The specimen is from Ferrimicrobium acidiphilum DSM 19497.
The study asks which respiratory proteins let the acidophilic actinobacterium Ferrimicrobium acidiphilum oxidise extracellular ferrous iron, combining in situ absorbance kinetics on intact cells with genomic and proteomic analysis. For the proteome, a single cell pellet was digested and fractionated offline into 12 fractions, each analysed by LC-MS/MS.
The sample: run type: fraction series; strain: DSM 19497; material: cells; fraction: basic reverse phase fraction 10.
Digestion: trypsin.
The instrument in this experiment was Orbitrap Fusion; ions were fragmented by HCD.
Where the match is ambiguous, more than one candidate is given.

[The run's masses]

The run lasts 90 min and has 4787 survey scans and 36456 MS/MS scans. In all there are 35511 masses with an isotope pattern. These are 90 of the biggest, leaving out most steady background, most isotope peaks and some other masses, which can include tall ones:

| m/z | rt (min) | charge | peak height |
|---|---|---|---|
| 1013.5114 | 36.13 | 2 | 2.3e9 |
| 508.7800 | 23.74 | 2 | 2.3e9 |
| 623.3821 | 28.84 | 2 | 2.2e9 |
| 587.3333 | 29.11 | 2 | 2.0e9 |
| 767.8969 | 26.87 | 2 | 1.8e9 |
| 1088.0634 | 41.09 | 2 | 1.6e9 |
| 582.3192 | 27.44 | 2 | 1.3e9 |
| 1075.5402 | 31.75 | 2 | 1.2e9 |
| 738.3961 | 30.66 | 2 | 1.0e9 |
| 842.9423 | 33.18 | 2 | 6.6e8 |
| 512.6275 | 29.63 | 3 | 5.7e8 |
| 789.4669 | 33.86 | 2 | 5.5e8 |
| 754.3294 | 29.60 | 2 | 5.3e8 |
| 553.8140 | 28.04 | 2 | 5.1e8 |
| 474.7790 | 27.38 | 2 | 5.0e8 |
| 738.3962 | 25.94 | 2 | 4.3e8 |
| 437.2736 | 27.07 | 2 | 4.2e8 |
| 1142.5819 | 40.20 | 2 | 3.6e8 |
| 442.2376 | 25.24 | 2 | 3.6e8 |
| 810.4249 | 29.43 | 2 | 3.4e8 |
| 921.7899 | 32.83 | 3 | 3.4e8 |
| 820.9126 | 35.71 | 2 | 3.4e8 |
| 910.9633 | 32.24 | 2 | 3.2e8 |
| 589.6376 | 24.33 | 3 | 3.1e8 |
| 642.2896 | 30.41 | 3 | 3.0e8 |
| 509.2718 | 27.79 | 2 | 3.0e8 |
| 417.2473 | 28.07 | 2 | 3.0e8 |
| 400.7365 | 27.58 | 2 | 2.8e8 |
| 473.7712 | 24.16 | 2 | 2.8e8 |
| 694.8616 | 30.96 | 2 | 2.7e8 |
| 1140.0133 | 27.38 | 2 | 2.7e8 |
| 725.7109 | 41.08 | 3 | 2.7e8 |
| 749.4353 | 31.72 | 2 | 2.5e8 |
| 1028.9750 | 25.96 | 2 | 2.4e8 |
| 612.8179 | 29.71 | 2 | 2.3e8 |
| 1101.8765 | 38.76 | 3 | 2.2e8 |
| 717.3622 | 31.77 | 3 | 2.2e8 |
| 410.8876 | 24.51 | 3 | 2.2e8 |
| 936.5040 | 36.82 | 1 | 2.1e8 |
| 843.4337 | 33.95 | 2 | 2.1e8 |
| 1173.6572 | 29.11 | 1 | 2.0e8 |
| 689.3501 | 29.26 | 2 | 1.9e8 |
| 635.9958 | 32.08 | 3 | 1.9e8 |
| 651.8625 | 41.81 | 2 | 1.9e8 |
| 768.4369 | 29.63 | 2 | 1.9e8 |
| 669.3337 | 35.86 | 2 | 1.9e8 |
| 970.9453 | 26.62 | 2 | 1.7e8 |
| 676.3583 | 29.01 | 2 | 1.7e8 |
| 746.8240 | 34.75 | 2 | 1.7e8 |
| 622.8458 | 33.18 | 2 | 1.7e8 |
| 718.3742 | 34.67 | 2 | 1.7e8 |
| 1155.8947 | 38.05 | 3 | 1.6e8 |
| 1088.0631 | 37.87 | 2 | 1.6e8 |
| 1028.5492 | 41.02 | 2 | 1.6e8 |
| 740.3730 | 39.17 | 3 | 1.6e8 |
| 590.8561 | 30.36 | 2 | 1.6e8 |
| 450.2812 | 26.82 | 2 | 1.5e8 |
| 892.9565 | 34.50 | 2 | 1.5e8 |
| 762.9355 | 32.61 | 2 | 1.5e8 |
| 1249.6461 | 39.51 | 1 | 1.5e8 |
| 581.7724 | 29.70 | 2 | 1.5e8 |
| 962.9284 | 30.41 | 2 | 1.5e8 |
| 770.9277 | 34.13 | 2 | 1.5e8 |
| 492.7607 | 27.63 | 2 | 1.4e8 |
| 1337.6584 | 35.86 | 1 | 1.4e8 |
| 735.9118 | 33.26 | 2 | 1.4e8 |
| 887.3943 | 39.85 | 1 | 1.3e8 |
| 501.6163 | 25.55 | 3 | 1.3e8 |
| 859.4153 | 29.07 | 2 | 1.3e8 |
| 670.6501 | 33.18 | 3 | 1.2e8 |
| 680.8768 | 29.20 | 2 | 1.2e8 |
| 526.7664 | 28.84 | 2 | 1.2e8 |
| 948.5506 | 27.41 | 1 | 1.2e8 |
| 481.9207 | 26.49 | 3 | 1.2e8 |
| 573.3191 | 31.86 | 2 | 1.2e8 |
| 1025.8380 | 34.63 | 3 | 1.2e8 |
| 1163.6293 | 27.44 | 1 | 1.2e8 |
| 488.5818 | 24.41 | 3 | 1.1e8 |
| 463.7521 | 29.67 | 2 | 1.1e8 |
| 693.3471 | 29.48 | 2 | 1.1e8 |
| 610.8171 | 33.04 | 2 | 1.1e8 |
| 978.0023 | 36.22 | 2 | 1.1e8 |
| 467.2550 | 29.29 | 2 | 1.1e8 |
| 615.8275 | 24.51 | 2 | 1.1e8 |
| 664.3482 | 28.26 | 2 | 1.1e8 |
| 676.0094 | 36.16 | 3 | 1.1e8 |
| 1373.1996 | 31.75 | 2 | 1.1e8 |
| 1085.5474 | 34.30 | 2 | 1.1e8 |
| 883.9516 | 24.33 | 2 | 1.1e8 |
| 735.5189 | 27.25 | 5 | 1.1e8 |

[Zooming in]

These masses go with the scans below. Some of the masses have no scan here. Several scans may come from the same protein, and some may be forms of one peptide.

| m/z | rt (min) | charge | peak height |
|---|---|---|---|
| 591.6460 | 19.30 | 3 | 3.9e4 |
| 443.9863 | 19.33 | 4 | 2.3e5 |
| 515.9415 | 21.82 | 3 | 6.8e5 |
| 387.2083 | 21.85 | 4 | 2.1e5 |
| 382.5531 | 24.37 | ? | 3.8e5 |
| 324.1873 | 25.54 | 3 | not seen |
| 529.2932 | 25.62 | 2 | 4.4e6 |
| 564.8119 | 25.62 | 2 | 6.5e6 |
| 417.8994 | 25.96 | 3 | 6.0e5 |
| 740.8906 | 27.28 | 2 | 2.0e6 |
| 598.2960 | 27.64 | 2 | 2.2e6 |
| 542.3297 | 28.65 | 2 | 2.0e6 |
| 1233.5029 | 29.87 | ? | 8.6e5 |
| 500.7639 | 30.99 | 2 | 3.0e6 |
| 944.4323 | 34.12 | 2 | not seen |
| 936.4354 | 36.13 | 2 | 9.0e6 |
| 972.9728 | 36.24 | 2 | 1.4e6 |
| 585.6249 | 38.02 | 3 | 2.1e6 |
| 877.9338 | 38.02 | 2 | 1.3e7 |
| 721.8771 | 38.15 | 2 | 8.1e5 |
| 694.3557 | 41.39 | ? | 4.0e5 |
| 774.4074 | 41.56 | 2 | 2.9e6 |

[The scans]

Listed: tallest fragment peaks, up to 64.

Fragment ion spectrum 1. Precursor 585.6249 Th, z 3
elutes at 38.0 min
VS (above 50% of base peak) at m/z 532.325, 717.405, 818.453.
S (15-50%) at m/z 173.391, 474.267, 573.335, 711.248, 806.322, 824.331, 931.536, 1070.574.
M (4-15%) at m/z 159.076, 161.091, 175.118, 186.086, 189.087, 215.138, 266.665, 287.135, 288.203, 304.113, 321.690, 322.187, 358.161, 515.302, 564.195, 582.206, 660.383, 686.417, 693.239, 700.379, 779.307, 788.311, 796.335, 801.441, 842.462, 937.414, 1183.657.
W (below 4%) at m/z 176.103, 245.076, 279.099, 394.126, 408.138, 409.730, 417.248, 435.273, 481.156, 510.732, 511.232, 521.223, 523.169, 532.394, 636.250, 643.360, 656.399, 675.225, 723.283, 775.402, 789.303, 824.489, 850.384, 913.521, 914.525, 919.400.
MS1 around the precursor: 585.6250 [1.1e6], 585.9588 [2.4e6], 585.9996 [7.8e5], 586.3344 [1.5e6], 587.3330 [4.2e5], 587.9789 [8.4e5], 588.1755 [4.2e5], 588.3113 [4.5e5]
Fragment assignments: y1 +R = 175.118 | y2 +F = 322.187 | y3 +I = 435.273 | y4 +P = 532.325 | y4^2+ = 266.665 | y5 +Q = 660.383 | y6 +G = 717.405 | y7 +T = 818.453 | y7^2+ = 409.730 | y8 +I = 931.536 | b2 +TS = 189.087 | b3 +D = 304.113 | b5 +YD = 582.206 | b6 +E = 711.248 | b7 +L = 824.331 | b8 +I = 937.414 | y4-NH3 = 515.302 | y5-NH3 = 643.360 | y6-NH3 = 700.379 | y8-H2O = 913.521 | b5-H2O = 564.195 | b6-H2O = 693.239 | b7-H2O = 806.322 | b8-H2O = 919.400 | a2 = 161.091 | a7 = 796.335 | int TG = 159.076 | int GQ = 186.086 | int IT = 215.138 | int DE = 245.076 | int DY = 279.099 | int TGQ = 287.135 | int DEL = 358.161 | int DYD = 394.126 | int YDE = 408.138 | int SDYD = 481.156 | int YDEL = 521.223 | int DYDE = 523.169
Leading candidate: TSDYDELITGQPIFR (prob. 99%)
Probably mixed in: AKLETLADLDIVGEIR, 3+, precursor 586.00. Ions: y2 = 288.203 | y3 = 417.248 | y4 = 474.267 | y5 = 573.335 | b6 = 656.399 | y6 = 686.417 | b8 = 842.462 | y8 = 914.525 | b10 = 1070.574 | b11 = 1183.657

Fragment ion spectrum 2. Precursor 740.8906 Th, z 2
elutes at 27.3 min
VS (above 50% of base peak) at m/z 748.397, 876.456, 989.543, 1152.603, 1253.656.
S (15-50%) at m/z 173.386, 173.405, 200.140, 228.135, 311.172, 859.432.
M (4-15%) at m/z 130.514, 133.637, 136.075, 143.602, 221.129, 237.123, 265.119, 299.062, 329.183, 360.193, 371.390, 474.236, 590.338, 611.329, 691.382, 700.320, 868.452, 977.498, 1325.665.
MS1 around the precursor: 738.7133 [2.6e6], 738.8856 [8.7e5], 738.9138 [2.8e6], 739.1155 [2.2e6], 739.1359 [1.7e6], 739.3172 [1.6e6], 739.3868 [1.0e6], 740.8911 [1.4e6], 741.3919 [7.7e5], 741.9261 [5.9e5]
Fragment assignments: y6 = 691.382 | y7 +G = 748.397 | y8 +Q = 876.456 | y9 +L = 989.543 | y10 +Y = 1152.603 | y11 +T = 1253.656 | b2 +NL = 228.135 | b3 +T = 329.183 | y8-NH3 = 859.432 | b3-H2O = 311.172 | b4-H2O = 474.236 | a2 = 200.140 | int TY-CO = 237.123 | int TY = 265.119 | Y immonium = 136.075
Leading candidate: NLTYLQGTTNVTR (prob. 99%)

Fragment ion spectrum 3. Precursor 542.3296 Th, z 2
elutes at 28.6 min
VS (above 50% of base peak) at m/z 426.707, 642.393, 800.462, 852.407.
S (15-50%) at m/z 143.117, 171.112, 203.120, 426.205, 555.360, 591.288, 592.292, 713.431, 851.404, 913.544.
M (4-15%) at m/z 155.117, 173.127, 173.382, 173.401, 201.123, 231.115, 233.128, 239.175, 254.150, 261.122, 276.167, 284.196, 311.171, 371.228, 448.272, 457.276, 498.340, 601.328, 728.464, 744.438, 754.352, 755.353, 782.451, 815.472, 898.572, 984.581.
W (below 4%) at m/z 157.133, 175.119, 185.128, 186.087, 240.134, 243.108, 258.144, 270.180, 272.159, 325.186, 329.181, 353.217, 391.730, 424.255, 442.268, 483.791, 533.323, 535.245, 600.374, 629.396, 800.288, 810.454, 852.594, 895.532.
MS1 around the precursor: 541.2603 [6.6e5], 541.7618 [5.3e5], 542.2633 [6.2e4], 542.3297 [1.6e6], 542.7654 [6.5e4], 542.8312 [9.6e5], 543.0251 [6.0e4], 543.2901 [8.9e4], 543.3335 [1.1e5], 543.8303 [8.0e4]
Fragment assignments: y1 +R = 175.119 | y4 +PIL = 498.340 | y5 +G = 555.360 | y6 +S = 642.393 | y7 +A = 713.431 | y8 +S = 800.462 | y9 +L = 913.544 | y9^2+ = 457.276 | y10 +A = 984.581 | b2 +VA = 171.112 | b3 +L = 284.196 | b4 +S = 371.228 | b5 +A = 442.268 | y8-H2O = 782.451 | y8-H2O^2+ = 391.730 | y9-H2O = 895.532 | y9-H2O^2+ = 448.272 | y10-H2O^2+ = 483.791 | b4-H2O = 353.217 | b5-H2O = 424.255 | a2 = 143.117 | prec-H2O^2+ = 533.323 | int AL-CO = 157.133 | int LS-CO = 173.127 | int AL = 185.128 | int LS = 201.123 | int ALS-H2O = 254.150 | int ALS = 272.159
Leading candidate: VALSASGPILR (prob. 99%)

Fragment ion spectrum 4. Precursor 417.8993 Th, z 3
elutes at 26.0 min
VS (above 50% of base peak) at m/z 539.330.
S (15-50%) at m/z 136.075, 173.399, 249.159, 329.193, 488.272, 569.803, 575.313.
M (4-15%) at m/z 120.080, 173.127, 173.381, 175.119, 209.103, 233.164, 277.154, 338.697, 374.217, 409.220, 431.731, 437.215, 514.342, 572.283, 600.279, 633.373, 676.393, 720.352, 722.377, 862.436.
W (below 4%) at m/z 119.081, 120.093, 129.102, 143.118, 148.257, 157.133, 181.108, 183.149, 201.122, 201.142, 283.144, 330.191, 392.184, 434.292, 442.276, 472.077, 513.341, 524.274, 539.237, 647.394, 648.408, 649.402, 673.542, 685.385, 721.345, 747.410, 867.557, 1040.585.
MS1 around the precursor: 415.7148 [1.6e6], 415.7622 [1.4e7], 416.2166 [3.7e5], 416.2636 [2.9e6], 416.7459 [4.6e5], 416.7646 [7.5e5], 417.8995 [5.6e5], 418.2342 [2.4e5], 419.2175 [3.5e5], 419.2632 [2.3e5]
Fragment assignments: y1 +R = 175.119 | y3 +PG = 329.193 | y4 +I = 442.276 | y5 +P = 539.330 | y6 +H = 676.393 | y6^2+ = 338.697 | y7^2+ +A = 374.217 | y8^2+ +D = 431.731 | y9^2+ +L = 488.272 | y10^2+ +Y = 569.803 | b2 +IY = 277.154 | a2 = 249.159 | int AH-CO = 181.108 | int AH = 209.103 | int YLD = 392.184 | int LDAH = 437.215 | Y immonium = 136.075
Leading candidate: IYLDAHPIPGR (prob. 99%)

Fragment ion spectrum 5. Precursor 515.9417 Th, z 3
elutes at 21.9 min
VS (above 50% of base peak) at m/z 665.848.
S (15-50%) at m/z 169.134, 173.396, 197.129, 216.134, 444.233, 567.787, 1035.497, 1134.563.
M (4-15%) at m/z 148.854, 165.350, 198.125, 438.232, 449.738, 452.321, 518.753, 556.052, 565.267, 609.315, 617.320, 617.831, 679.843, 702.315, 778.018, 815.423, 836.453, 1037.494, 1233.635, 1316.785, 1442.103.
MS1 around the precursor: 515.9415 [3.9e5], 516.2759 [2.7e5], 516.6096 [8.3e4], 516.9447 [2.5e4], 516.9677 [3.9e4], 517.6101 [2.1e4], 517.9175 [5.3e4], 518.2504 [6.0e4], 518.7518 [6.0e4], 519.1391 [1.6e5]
Fragment assignments: y5 = 565.267 | y9 = 1035.497 | y10 +V = 1134.563 | y10^2+ = 567.787 | y11 +V = 1233.635 | y11^2+ = 617.320 | y12^2+ +P = 665.848 | y12^3+ = 444.233 | b2 +SK = 216.134 | b2-H2O = 198.125 | int PV-CO = 169.134 | int PV = 197.129
Leading candidate: SKPVVGYLHTGMEK (prob. 99%)

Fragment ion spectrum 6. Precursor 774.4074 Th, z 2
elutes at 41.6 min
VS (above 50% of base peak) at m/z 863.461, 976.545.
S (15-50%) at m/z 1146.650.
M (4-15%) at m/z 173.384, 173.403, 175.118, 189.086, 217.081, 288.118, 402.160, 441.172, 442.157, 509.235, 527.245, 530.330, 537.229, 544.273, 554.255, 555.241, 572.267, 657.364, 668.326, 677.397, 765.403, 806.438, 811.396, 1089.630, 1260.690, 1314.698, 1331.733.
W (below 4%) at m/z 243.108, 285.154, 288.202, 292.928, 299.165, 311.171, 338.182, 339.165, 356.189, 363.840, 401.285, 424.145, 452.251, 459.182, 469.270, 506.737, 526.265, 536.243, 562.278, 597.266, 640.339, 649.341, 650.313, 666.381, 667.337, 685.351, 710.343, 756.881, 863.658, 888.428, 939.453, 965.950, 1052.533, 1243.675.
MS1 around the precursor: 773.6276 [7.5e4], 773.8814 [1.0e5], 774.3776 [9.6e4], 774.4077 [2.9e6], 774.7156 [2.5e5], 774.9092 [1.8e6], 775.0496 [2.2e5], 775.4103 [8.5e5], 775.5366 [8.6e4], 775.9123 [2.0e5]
Fragment assignments: y1 +R = 175.118 | y2 +I = 288.202 | y3 +L = 401.285 | y4 +E = 530.330 | y5 +F = 677.397 | y6 +E = 806.438 | y7 +G = 863.461 | y8 +L = 976.545 | y9 +L = 1089.630 | y10 +G = 1146.650 | y11 +N = 1260.690 | y12 +A = 1331.733 | b2 +SE = 217.081 | b3 +A = 288.118 | b4 +N = 402.160 | b5 +G = 459.182 | b6 +L = 572.267 | b7 +L = 685.351 | y11-NH3 = 1243.675 | y12-NH3 = 1314.698 | y12-H2O^2+ = 657.364 | b5-H2O = 441.172 | b5-NH3 = 442.157 | b6-H2O = 554.255 | b6-NH3 = 555.241 | b7-H2O = 667.337 | b7-NH3 = 668.326 | a2 = 189.086 | a6 = 544.273 | prec-H2O^2+ = 765.403 | int ANG = 243.108 | int NGL = 285.154
Leading candidate: SEANGLLGEFELIR (prob. 99%)

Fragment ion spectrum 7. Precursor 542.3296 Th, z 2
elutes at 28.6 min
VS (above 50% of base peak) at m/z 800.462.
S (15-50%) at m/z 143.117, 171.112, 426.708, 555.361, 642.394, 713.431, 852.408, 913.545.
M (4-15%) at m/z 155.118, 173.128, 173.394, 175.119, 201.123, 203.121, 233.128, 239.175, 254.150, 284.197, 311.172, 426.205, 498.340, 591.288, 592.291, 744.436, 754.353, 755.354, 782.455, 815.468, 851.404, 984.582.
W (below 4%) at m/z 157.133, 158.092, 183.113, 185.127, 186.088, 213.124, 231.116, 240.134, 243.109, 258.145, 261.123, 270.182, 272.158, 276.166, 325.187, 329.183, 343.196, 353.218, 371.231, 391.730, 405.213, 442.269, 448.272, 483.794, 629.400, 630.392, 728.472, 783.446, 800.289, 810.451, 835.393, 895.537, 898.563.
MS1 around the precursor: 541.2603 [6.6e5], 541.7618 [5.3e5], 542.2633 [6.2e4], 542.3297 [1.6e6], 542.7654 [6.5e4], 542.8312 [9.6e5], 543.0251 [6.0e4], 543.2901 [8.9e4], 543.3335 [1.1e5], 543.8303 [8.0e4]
Same precursor as scan 3 and at about the same time. Recurring here: that scan's y1, y4, y5, y6, y7, y8, y9 and y10.
Fragment assignments: y1 +R = 175.119 | y4 +PIL = 498.340 | y5 +G = 555.361 | y6 +S = 642.394 | y7 +A = 713.431 | y8 +S = 800.462 | y9 +L = 913.545 | y10 +A = 984.582 | b2 +VA = 171.112 | b3 +L = 284.197 | b4 +S = 371.231 | b5 +A = 442.269 | y1-NH3 = 158.092 | y8-H2O = 782.455 | y8-H2O^2+ = 391.730 | y9-H2O = 895.537 | y9-H2O^2+ = 448.272 | y10-H2O^2+ = 483.794 | b4-H2O = 353.218 | a2 = 143.117 | int AL-CO = 157.133 | int LS-CO = 173.128 | int LS-H2O = 183.113 | int AL = 185.127 | int LS = 201.123 | int ALS-H2O = 254.150 | int ALS = 272.158 | int ALSA = 343.196
Leading candidate: VALSASGPILR (prob. 99%)

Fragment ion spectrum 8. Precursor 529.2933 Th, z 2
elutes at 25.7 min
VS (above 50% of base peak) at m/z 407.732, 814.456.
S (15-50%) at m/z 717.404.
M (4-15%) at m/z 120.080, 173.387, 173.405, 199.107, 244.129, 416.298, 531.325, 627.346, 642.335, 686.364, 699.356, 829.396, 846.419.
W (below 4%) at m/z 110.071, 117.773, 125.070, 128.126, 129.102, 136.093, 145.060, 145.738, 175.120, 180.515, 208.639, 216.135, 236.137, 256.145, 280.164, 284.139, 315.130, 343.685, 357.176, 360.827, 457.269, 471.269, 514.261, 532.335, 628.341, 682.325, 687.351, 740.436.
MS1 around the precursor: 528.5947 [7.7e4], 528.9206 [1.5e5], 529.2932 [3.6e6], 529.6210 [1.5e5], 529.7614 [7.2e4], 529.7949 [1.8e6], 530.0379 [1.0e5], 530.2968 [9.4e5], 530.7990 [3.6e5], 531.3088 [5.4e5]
Fragment assignments: y3 +LRK = 416.298 | y4 +D = 531.325 | y5 +W = 717.404 | y6 +P = 814.456 | y6^2+ = 407.732 | y7^2+ +V = 457.269 | b2 +SG = 145.060 | b3 +V = 244.129 | y1-H2O = 129.102 | a3 = 216.135 | int PW-CO = 256.145 | int PW = 284.139
Leading candidate: SGVPWDLRK (prob. 99%)

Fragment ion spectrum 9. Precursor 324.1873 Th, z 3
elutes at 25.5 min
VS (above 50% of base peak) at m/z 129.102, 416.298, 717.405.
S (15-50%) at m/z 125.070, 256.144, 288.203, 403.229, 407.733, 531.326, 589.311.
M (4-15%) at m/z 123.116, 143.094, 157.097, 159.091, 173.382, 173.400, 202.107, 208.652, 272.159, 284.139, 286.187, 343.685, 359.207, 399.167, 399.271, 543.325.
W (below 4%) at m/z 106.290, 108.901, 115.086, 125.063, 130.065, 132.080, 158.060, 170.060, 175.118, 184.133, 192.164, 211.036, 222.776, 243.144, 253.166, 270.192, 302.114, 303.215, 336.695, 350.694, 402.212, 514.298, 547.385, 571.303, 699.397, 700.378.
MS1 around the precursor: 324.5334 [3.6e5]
Against scan 8, the neutral mass is about 87.03 Da lighter. Shared peaks include scan 8's y3, y4, y5 and y6^2+. Shifted by that mass: that scan's b3 to 157.097 (b2 here).
Fragment assignments: y2 +RK = 303.215 | y3 +L = 416.298 | y3^2+ = 208.652 | y4 +D = 531.326 | y5 +W = 717.405 | y5^2+ = 359.207 | y6^2+ +P = 407.733 | y6^3+ = 272.159 | b2 +GV = 157.097 | y2-NH3 = 286.187 | y3-NH3 = 399.271 | y4-NH3 = 514.298 | y5-H2O = 699.397 | y5-NH3 = 700.378 | y5-NH3^2+ = 350.694 | a2 = 129.102 | int PW-CO = 256.144 | int LR = 270.192 | int PW = 284.139 | int WD = 302.114 | int PWD = 399.167 | int WDLR = 571.303 | W immonium = 159.091
Leading candidate: GVPWDLRK (prob. 99%)

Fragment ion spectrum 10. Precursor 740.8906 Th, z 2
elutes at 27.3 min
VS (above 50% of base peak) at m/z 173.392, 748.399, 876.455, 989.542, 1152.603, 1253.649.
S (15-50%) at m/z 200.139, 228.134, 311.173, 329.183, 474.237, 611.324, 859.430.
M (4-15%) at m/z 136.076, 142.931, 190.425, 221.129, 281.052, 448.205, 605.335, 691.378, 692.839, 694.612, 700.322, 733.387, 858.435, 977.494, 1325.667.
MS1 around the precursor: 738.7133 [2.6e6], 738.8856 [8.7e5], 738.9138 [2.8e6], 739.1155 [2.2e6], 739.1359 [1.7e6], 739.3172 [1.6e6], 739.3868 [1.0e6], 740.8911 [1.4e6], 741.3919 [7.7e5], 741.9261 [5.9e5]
Same precursor as scan 2 and at about the same time. Recurring here: scan 2's b2, b3, y6, y7, y8, y9, y10 and y11.
Fragment assignments: y6 = 691.378 | y7 +G = 748.399 | y8 +Q = 876.455 | y9 +L = 989.542 | y10 +Y = 1152.603 | y11 +T = 1253.649 | b2 +NL = 228.134 | b3 +T = 329.183 | b5 +YL = 605.335 | b6 +Q = 733.387 | y8-H2O = 858.435 | y8-NH3 = 859.430 | b3-H2O = 311.173 | b4-H2O = 474.237 | a2 = 200.139 | Y immonium = 136.076
Leading candidate: NLTYLQGTTNVTR (prob. 99%)

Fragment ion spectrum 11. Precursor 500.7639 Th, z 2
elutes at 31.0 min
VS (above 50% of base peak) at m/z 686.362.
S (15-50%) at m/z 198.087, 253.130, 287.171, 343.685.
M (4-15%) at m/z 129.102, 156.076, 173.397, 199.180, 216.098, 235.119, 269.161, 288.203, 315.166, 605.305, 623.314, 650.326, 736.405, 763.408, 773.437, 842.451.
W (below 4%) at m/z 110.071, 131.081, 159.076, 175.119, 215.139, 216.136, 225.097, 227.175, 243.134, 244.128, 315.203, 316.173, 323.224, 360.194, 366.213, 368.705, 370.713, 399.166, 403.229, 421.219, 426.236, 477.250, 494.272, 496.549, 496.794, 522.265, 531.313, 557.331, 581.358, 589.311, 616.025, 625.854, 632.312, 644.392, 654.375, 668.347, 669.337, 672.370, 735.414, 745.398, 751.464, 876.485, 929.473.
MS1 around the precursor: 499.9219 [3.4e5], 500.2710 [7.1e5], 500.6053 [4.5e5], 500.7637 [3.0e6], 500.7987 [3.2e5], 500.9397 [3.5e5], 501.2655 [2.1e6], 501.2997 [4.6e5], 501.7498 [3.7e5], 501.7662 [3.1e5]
Fragment assignments: y1 +R = 175.119 | y2 +L = 288.203 | y3 +D = 403.229 | y4 +W = 589.311 | y5 +P = 686.362 | y5^2+ = 343.685 | y7 +GV = 842.451 | b2 +AS = 159.076 | b3 +G = 216.098 | b4 +V = 315.166 | y5-H2O = 668.347 | y5-NH3 = 669.337 | b3-H2O = 198.087 | a2 = 131.081 | a4 = 287.171 | int SGV = 244.128 | int PWD = 399.166
Leading candidate: ASGVPWDLR (prob. 99%)

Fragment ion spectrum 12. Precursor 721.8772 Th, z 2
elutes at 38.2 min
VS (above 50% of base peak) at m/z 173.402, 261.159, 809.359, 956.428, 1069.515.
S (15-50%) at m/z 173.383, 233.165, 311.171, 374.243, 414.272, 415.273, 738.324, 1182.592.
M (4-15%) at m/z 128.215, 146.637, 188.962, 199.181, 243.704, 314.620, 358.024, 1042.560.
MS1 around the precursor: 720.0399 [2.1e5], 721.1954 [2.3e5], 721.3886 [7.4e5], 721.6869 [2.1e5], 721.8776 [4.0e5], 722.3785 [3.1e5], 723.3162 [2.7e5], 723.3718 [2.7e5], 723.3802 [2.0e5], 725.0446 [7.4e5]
Fragment assignments: y6 = 738.324 | y7 +A = 809.359 | y8 +F = 956.428 | y9 +L = 1069.515 | y10 +I = 1182.592 | b2 +FL = 261.159 | b3 +I = 374.243 | a2 = 233.165
Leading candidate: FLILFASQC(cam)TSR (prob. 90%)

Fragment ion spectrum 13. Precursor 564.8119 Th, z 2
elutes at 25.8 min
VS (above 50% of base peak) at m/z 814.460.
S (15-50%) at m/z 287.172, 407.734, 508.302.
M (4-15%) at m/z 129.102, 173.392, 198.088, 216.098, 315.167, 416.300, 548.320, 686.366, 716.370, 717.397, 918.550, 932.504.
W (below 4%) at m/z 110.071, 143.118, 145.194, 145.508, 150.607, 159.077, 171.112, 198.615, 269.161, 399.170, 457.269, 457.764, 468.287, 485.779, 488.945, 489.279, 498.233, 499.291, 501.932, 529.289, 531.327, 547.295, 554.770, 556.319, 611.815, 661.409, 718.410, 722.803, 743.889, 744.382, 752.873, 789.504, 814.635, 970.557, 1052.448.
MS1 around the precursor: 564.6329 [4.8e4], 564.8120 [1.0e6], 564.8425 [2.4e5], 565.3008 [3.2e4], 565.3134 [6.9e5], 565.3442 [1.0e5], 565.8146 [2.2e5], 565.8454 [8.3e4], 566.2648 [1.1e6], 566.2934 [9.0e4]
Against scan 8, this peptide measures about 71.04 Da heavier. The two peak together, so the shorter may have broken off the longer in the ion source. Recurring here: scan 8's y3, y4, y6, y6^2+ and y7^2+. Moved by the same mass: that scan's b2 to 216.098 (b3 here), b3 to 315.167 (b4 here).
Fragment assignments: y3 +LRK = 416.300 | y4 +D = 531.327 | y6 +PW = 814.460 | y6^2+ = 407.734 | y7^2+ +V = 457.269 | y8 +G = 970.557 | y8^2+ = 485.779 | y9^2+ +S = 529.289 | b2 +AS = 159.077 | b3 +G = 216.098 | b4 +V = 315.167 | y1-H2O = 129.102 | b3-H2O = 198.088 | a4 = 287.172 | int PWD = 399.170 | int VPWD = 498.233
Leading candidate: ASGVPWDLRK (prob. 99%)

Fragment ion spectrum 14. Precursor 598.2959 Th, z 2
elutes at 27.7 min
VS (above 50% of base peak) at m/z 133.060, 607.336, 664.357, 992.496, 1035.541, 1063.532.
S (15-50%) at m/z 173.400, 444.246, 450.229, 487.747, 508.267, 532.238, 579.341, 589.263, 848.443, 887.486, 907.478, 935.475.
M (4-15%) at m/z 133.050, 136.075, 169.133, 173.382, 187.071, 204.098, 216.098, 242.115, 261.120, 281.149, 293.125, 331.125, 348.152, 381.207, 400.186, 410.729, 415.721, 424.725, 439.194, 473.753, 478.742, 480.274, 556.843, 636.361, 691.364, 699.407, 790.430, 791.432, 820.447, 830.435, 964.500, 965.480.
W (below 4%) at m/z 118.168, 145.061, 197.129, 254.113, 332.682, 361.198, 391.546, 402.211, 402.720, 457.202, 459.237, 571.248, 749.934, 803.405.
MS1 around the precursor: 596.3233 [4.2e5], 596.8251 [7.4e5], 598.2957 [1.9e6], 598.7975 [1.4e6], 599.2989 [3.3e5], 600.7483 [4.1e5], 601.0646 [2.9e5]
Fragment assignments: y1 +N = 133.060 | y2 +A = 204.098 | y3 +G = 261.120 | y4 +S = 348.152 | y6 +PS = 532.238 | y7 +G = 589.263 | b3 +RGF = 361.198 | b4 +F = 508.267 | b5 +V = 607.336 | b6 +G = 664.357 | b6^2+ = 332.682 | b7^2+ +P = 381.207 | b8 +S = 848.443 | b8^2+ = 424.725 | b9 +S = 935.475 | b10 +G = 992.496 | b11 +A = 1063.532 | y2-NH3 = 187.071 | y4-NH3 = 331.125 | y7-H2O = 571.248 | b8-H2O = 830.435 | b8-H2O^2+ = 415.721 | b9-H2O^2+ = 459.237 | b10-H2O^2+ = 487.747 | a4 = 480.274 | a5 = 579.341 | a6 = 636.361 | a8 = 820.447 | a9 = 907.478 | a10 = 964.500 | a11 = 1035.541 | int SG = 145.061 | int SGA = 216.098 | int GPS = 242.115 | int PSSGA = 400.186
Leading candidate: RGFFVGPSSGAN (prob. 99%)

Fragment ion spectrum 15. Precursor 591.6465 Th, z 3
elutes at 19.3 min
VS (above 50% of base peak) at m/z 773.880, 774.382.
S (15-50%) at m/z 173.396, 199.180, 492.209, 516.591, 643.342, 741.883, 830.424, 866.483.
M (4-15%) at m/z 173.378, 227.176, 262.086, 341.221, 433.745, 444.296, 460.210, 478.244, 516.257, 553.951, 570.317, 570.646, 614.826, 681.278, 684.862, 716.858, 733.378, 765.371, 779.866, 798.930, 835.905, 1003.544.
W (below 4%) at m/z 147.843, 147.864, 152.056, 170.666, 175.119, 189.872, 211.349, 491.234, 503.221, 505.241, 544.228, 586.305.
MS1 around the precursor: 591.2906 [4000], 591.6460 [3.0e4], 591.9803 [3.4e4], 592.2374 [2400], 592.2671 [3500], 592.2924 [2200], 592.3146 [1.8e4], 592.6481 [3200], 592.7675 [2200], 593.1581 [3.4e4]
Fragment assignments: y1 +R = 175.119 | y4 +GVL = 444.296 | y8 = 866.483 | y8^2+ = 433.745 | y9 +H = 1003.544 | y11^2+ +PQ = 614.826 | y12^2+ +G = 643.342 | y13^2+ +M(ox) = 716.858 | y13^3+ = 478.244 | y14^2+ +N = 773.880 | y14^3+ = 516.257 | y15^2+ +I = 830.424 | y15^3+ = 553.951 | b2 +II = 227.176 | b3 +N = 341.221 | y13-CH4SO^2+ = 684.862 | y14-CH4SO^2+ = 741.883 | y14-NH3^2+ = 765.371 | a2 = 199.180 | prec-CH4SO^3+ = 570.317 | int NM(ox) = 262.086 | y14^3+ isotope = 516.591 | prec-CH4SO^3+ isotope = 570.646 | y14^2+ isotope = 774.382
Leading candidate: IINM(ox)GPQHPSTHGVLR (prob. 99%)

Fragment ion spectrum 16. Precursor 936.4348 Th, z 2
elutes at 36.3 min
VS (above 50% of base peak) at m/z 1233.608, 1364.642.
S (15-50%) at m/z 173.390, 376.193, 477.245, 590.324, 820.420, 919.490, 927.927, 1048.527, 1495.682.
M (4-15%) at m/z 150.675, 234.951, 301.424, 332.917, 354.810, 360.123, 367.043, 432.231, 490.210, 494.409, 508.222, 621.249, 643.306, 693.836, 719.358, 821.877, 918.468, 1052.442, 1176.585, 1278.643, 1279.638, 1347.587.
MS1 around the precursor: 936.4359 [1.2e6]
Fragment assignments: y4 = 376.193 | y5 +T = 477.245 | y6 +L = 590.324 | y7 +E = 719.358 | y8 +T = 820.420 | y9 +V = 919.490 | y10 +E = 1048.527 | y11 +Q = 1176.585 | y12 +G = 1233.608 | y13 +M = 1364.642 | y14 +M = 1495.682 | y15^2+ +F = 821.877 | b5 = 508.222 | b10 = 1052.442 | b5-H2O = 490.210 | b6-H2O = 621.249 | prec-NH3^2+ = 927.927
Leading candidate: GATFMMGQEVTELTGSGR (prob. 99%)

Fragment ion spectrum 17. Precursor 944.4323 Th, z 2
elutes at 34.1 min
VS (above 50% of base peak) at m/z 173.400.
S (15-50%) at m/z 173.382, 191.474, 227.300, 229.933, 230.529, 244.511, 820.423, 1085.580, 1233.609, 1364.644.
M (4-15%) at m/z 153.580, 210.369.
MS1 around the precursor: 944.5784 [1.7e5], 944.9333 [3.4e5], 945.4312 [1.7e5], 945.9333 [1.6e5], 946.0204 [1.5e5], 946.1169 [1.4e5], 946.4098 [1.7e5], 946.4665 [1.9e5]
Relative to scan 16, the neutral mass is about 16.00 Da heavier. Recurring here: scan 16's y8, y12 and y13.
Fragment assignments: y8 = 820.423 | y12 = 1233.609 | y13 +M = 1364.644
Leading candidate: GATFM(ox)MGQEVTELTGSGR (prob. 55%) / something else (prob. 45%)

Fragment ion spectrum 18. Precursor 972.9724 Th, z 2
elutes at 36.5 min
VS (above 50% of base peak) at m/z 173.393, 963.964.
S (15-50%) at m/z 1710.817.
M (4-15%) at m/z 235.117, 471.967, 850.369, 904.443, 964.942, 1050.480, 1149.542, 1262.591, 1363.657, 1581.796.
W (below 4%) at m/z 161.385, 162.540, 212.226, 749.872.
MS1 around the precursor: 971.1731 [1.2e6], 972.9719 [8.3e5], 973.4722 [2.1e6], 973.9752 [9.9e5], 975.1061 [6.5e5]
Fragment assignments: y7 = 850.369 | y9 +TV = 1050.480 | y10 +V = 1149.542 | y12 +TI = 1363.657 | y14 +FA = 1581.796 | y15 +E = 1710.817 | y16^2+ +P = 904.443 | b2 +HP = 235.117 | prec-H2O^2+ = 963.964
Leading candidate: HPEFATIVTVLC(cam)DEGEK (prob. 90%)

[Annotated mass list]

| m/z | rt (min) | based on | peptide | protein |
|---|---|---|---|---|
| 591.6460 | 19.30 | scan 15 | IINM(ox)GPQHPSTHGVLR | nqo4 |
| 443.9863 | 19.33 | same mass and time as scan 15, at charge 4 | IINM(ox)GPQHPSTHGVLR | nqo4 |
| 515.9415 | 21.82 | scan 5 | SKPVVGYLHTGMEK | nqo4 |
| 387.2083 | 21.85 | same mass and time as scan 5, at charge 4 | SKPVVGYLHTGMEK | nqo4 |
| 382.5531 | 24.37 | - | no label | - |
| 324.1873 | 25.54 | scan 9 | GVPWDLRK | nqo4 |
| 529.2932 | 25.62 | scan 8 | SGVPWDLRK | nqo4 |
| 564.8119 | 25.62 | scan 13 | ASGVPWDLRK | nqo4 |
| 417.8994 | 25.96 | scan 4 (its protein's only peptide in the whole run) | IYLDAHPIPGR | xylB (rests on one peptide) |
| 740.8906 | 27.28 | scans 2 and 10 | NLTYLQGTTNVTR | nqo4 |
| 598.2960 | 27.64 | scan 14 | RGFFVGPSSGAN | cysK |
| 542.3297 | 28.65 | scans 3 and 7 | VALSASGPILR | nqo4 |
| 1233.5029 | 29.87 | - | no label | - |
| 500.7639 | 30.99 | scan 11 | ASGVPWDLR | nqo4 |
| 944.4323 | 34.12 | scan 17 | GATFM(ox)MGQEVTELTGSGR (uncertain) | dadA, if the peptide is right |
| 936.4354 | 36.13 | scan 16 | GATFMMGQEVTELTGSGR | dadA |
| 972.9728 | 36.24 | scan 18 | HPEFATIVTVLC(cam)DEGEK | cysK |
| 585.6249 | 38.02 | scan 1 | TSDYDELITGQPIFR | nqo4 |
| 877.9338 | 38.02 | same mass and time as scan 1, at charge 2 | TSDYDELITGQPIFR | nqo4 |
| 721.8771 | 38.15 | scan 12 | FLILFASQC(cam)TSR | dadA |
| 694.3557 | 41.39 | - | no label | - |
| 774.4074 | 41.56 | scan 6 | SEANGLLGEFELIR | dadA |

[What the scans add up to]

- Scans 1, 2, 3, 5, 7, 8, 9, 10, 11, 13 and 15: 9 peptides of NADH-quinone oxidoreductase subunit D (nqo4, A0A0D8FXH2). These scans cover residues 68-83, 96-109, 113-125, 242-256 and 271-291 of its 450 residues.
- Scans 6, 12 and 16: 3 peptides of D-amino acid dehydrogenase small subunit (dadA, A0A0D8FRL8). These scans cover residues 89-100, 144-157 and 213-230 of its 431 residues. Scan 17 may belong here too.
- Scans 14 and 18: 2 peptides of Cysteine synthase (cysK, A0A0D8FVF2). These scans cover residues 255-266 and 277-293 of its 306 residues.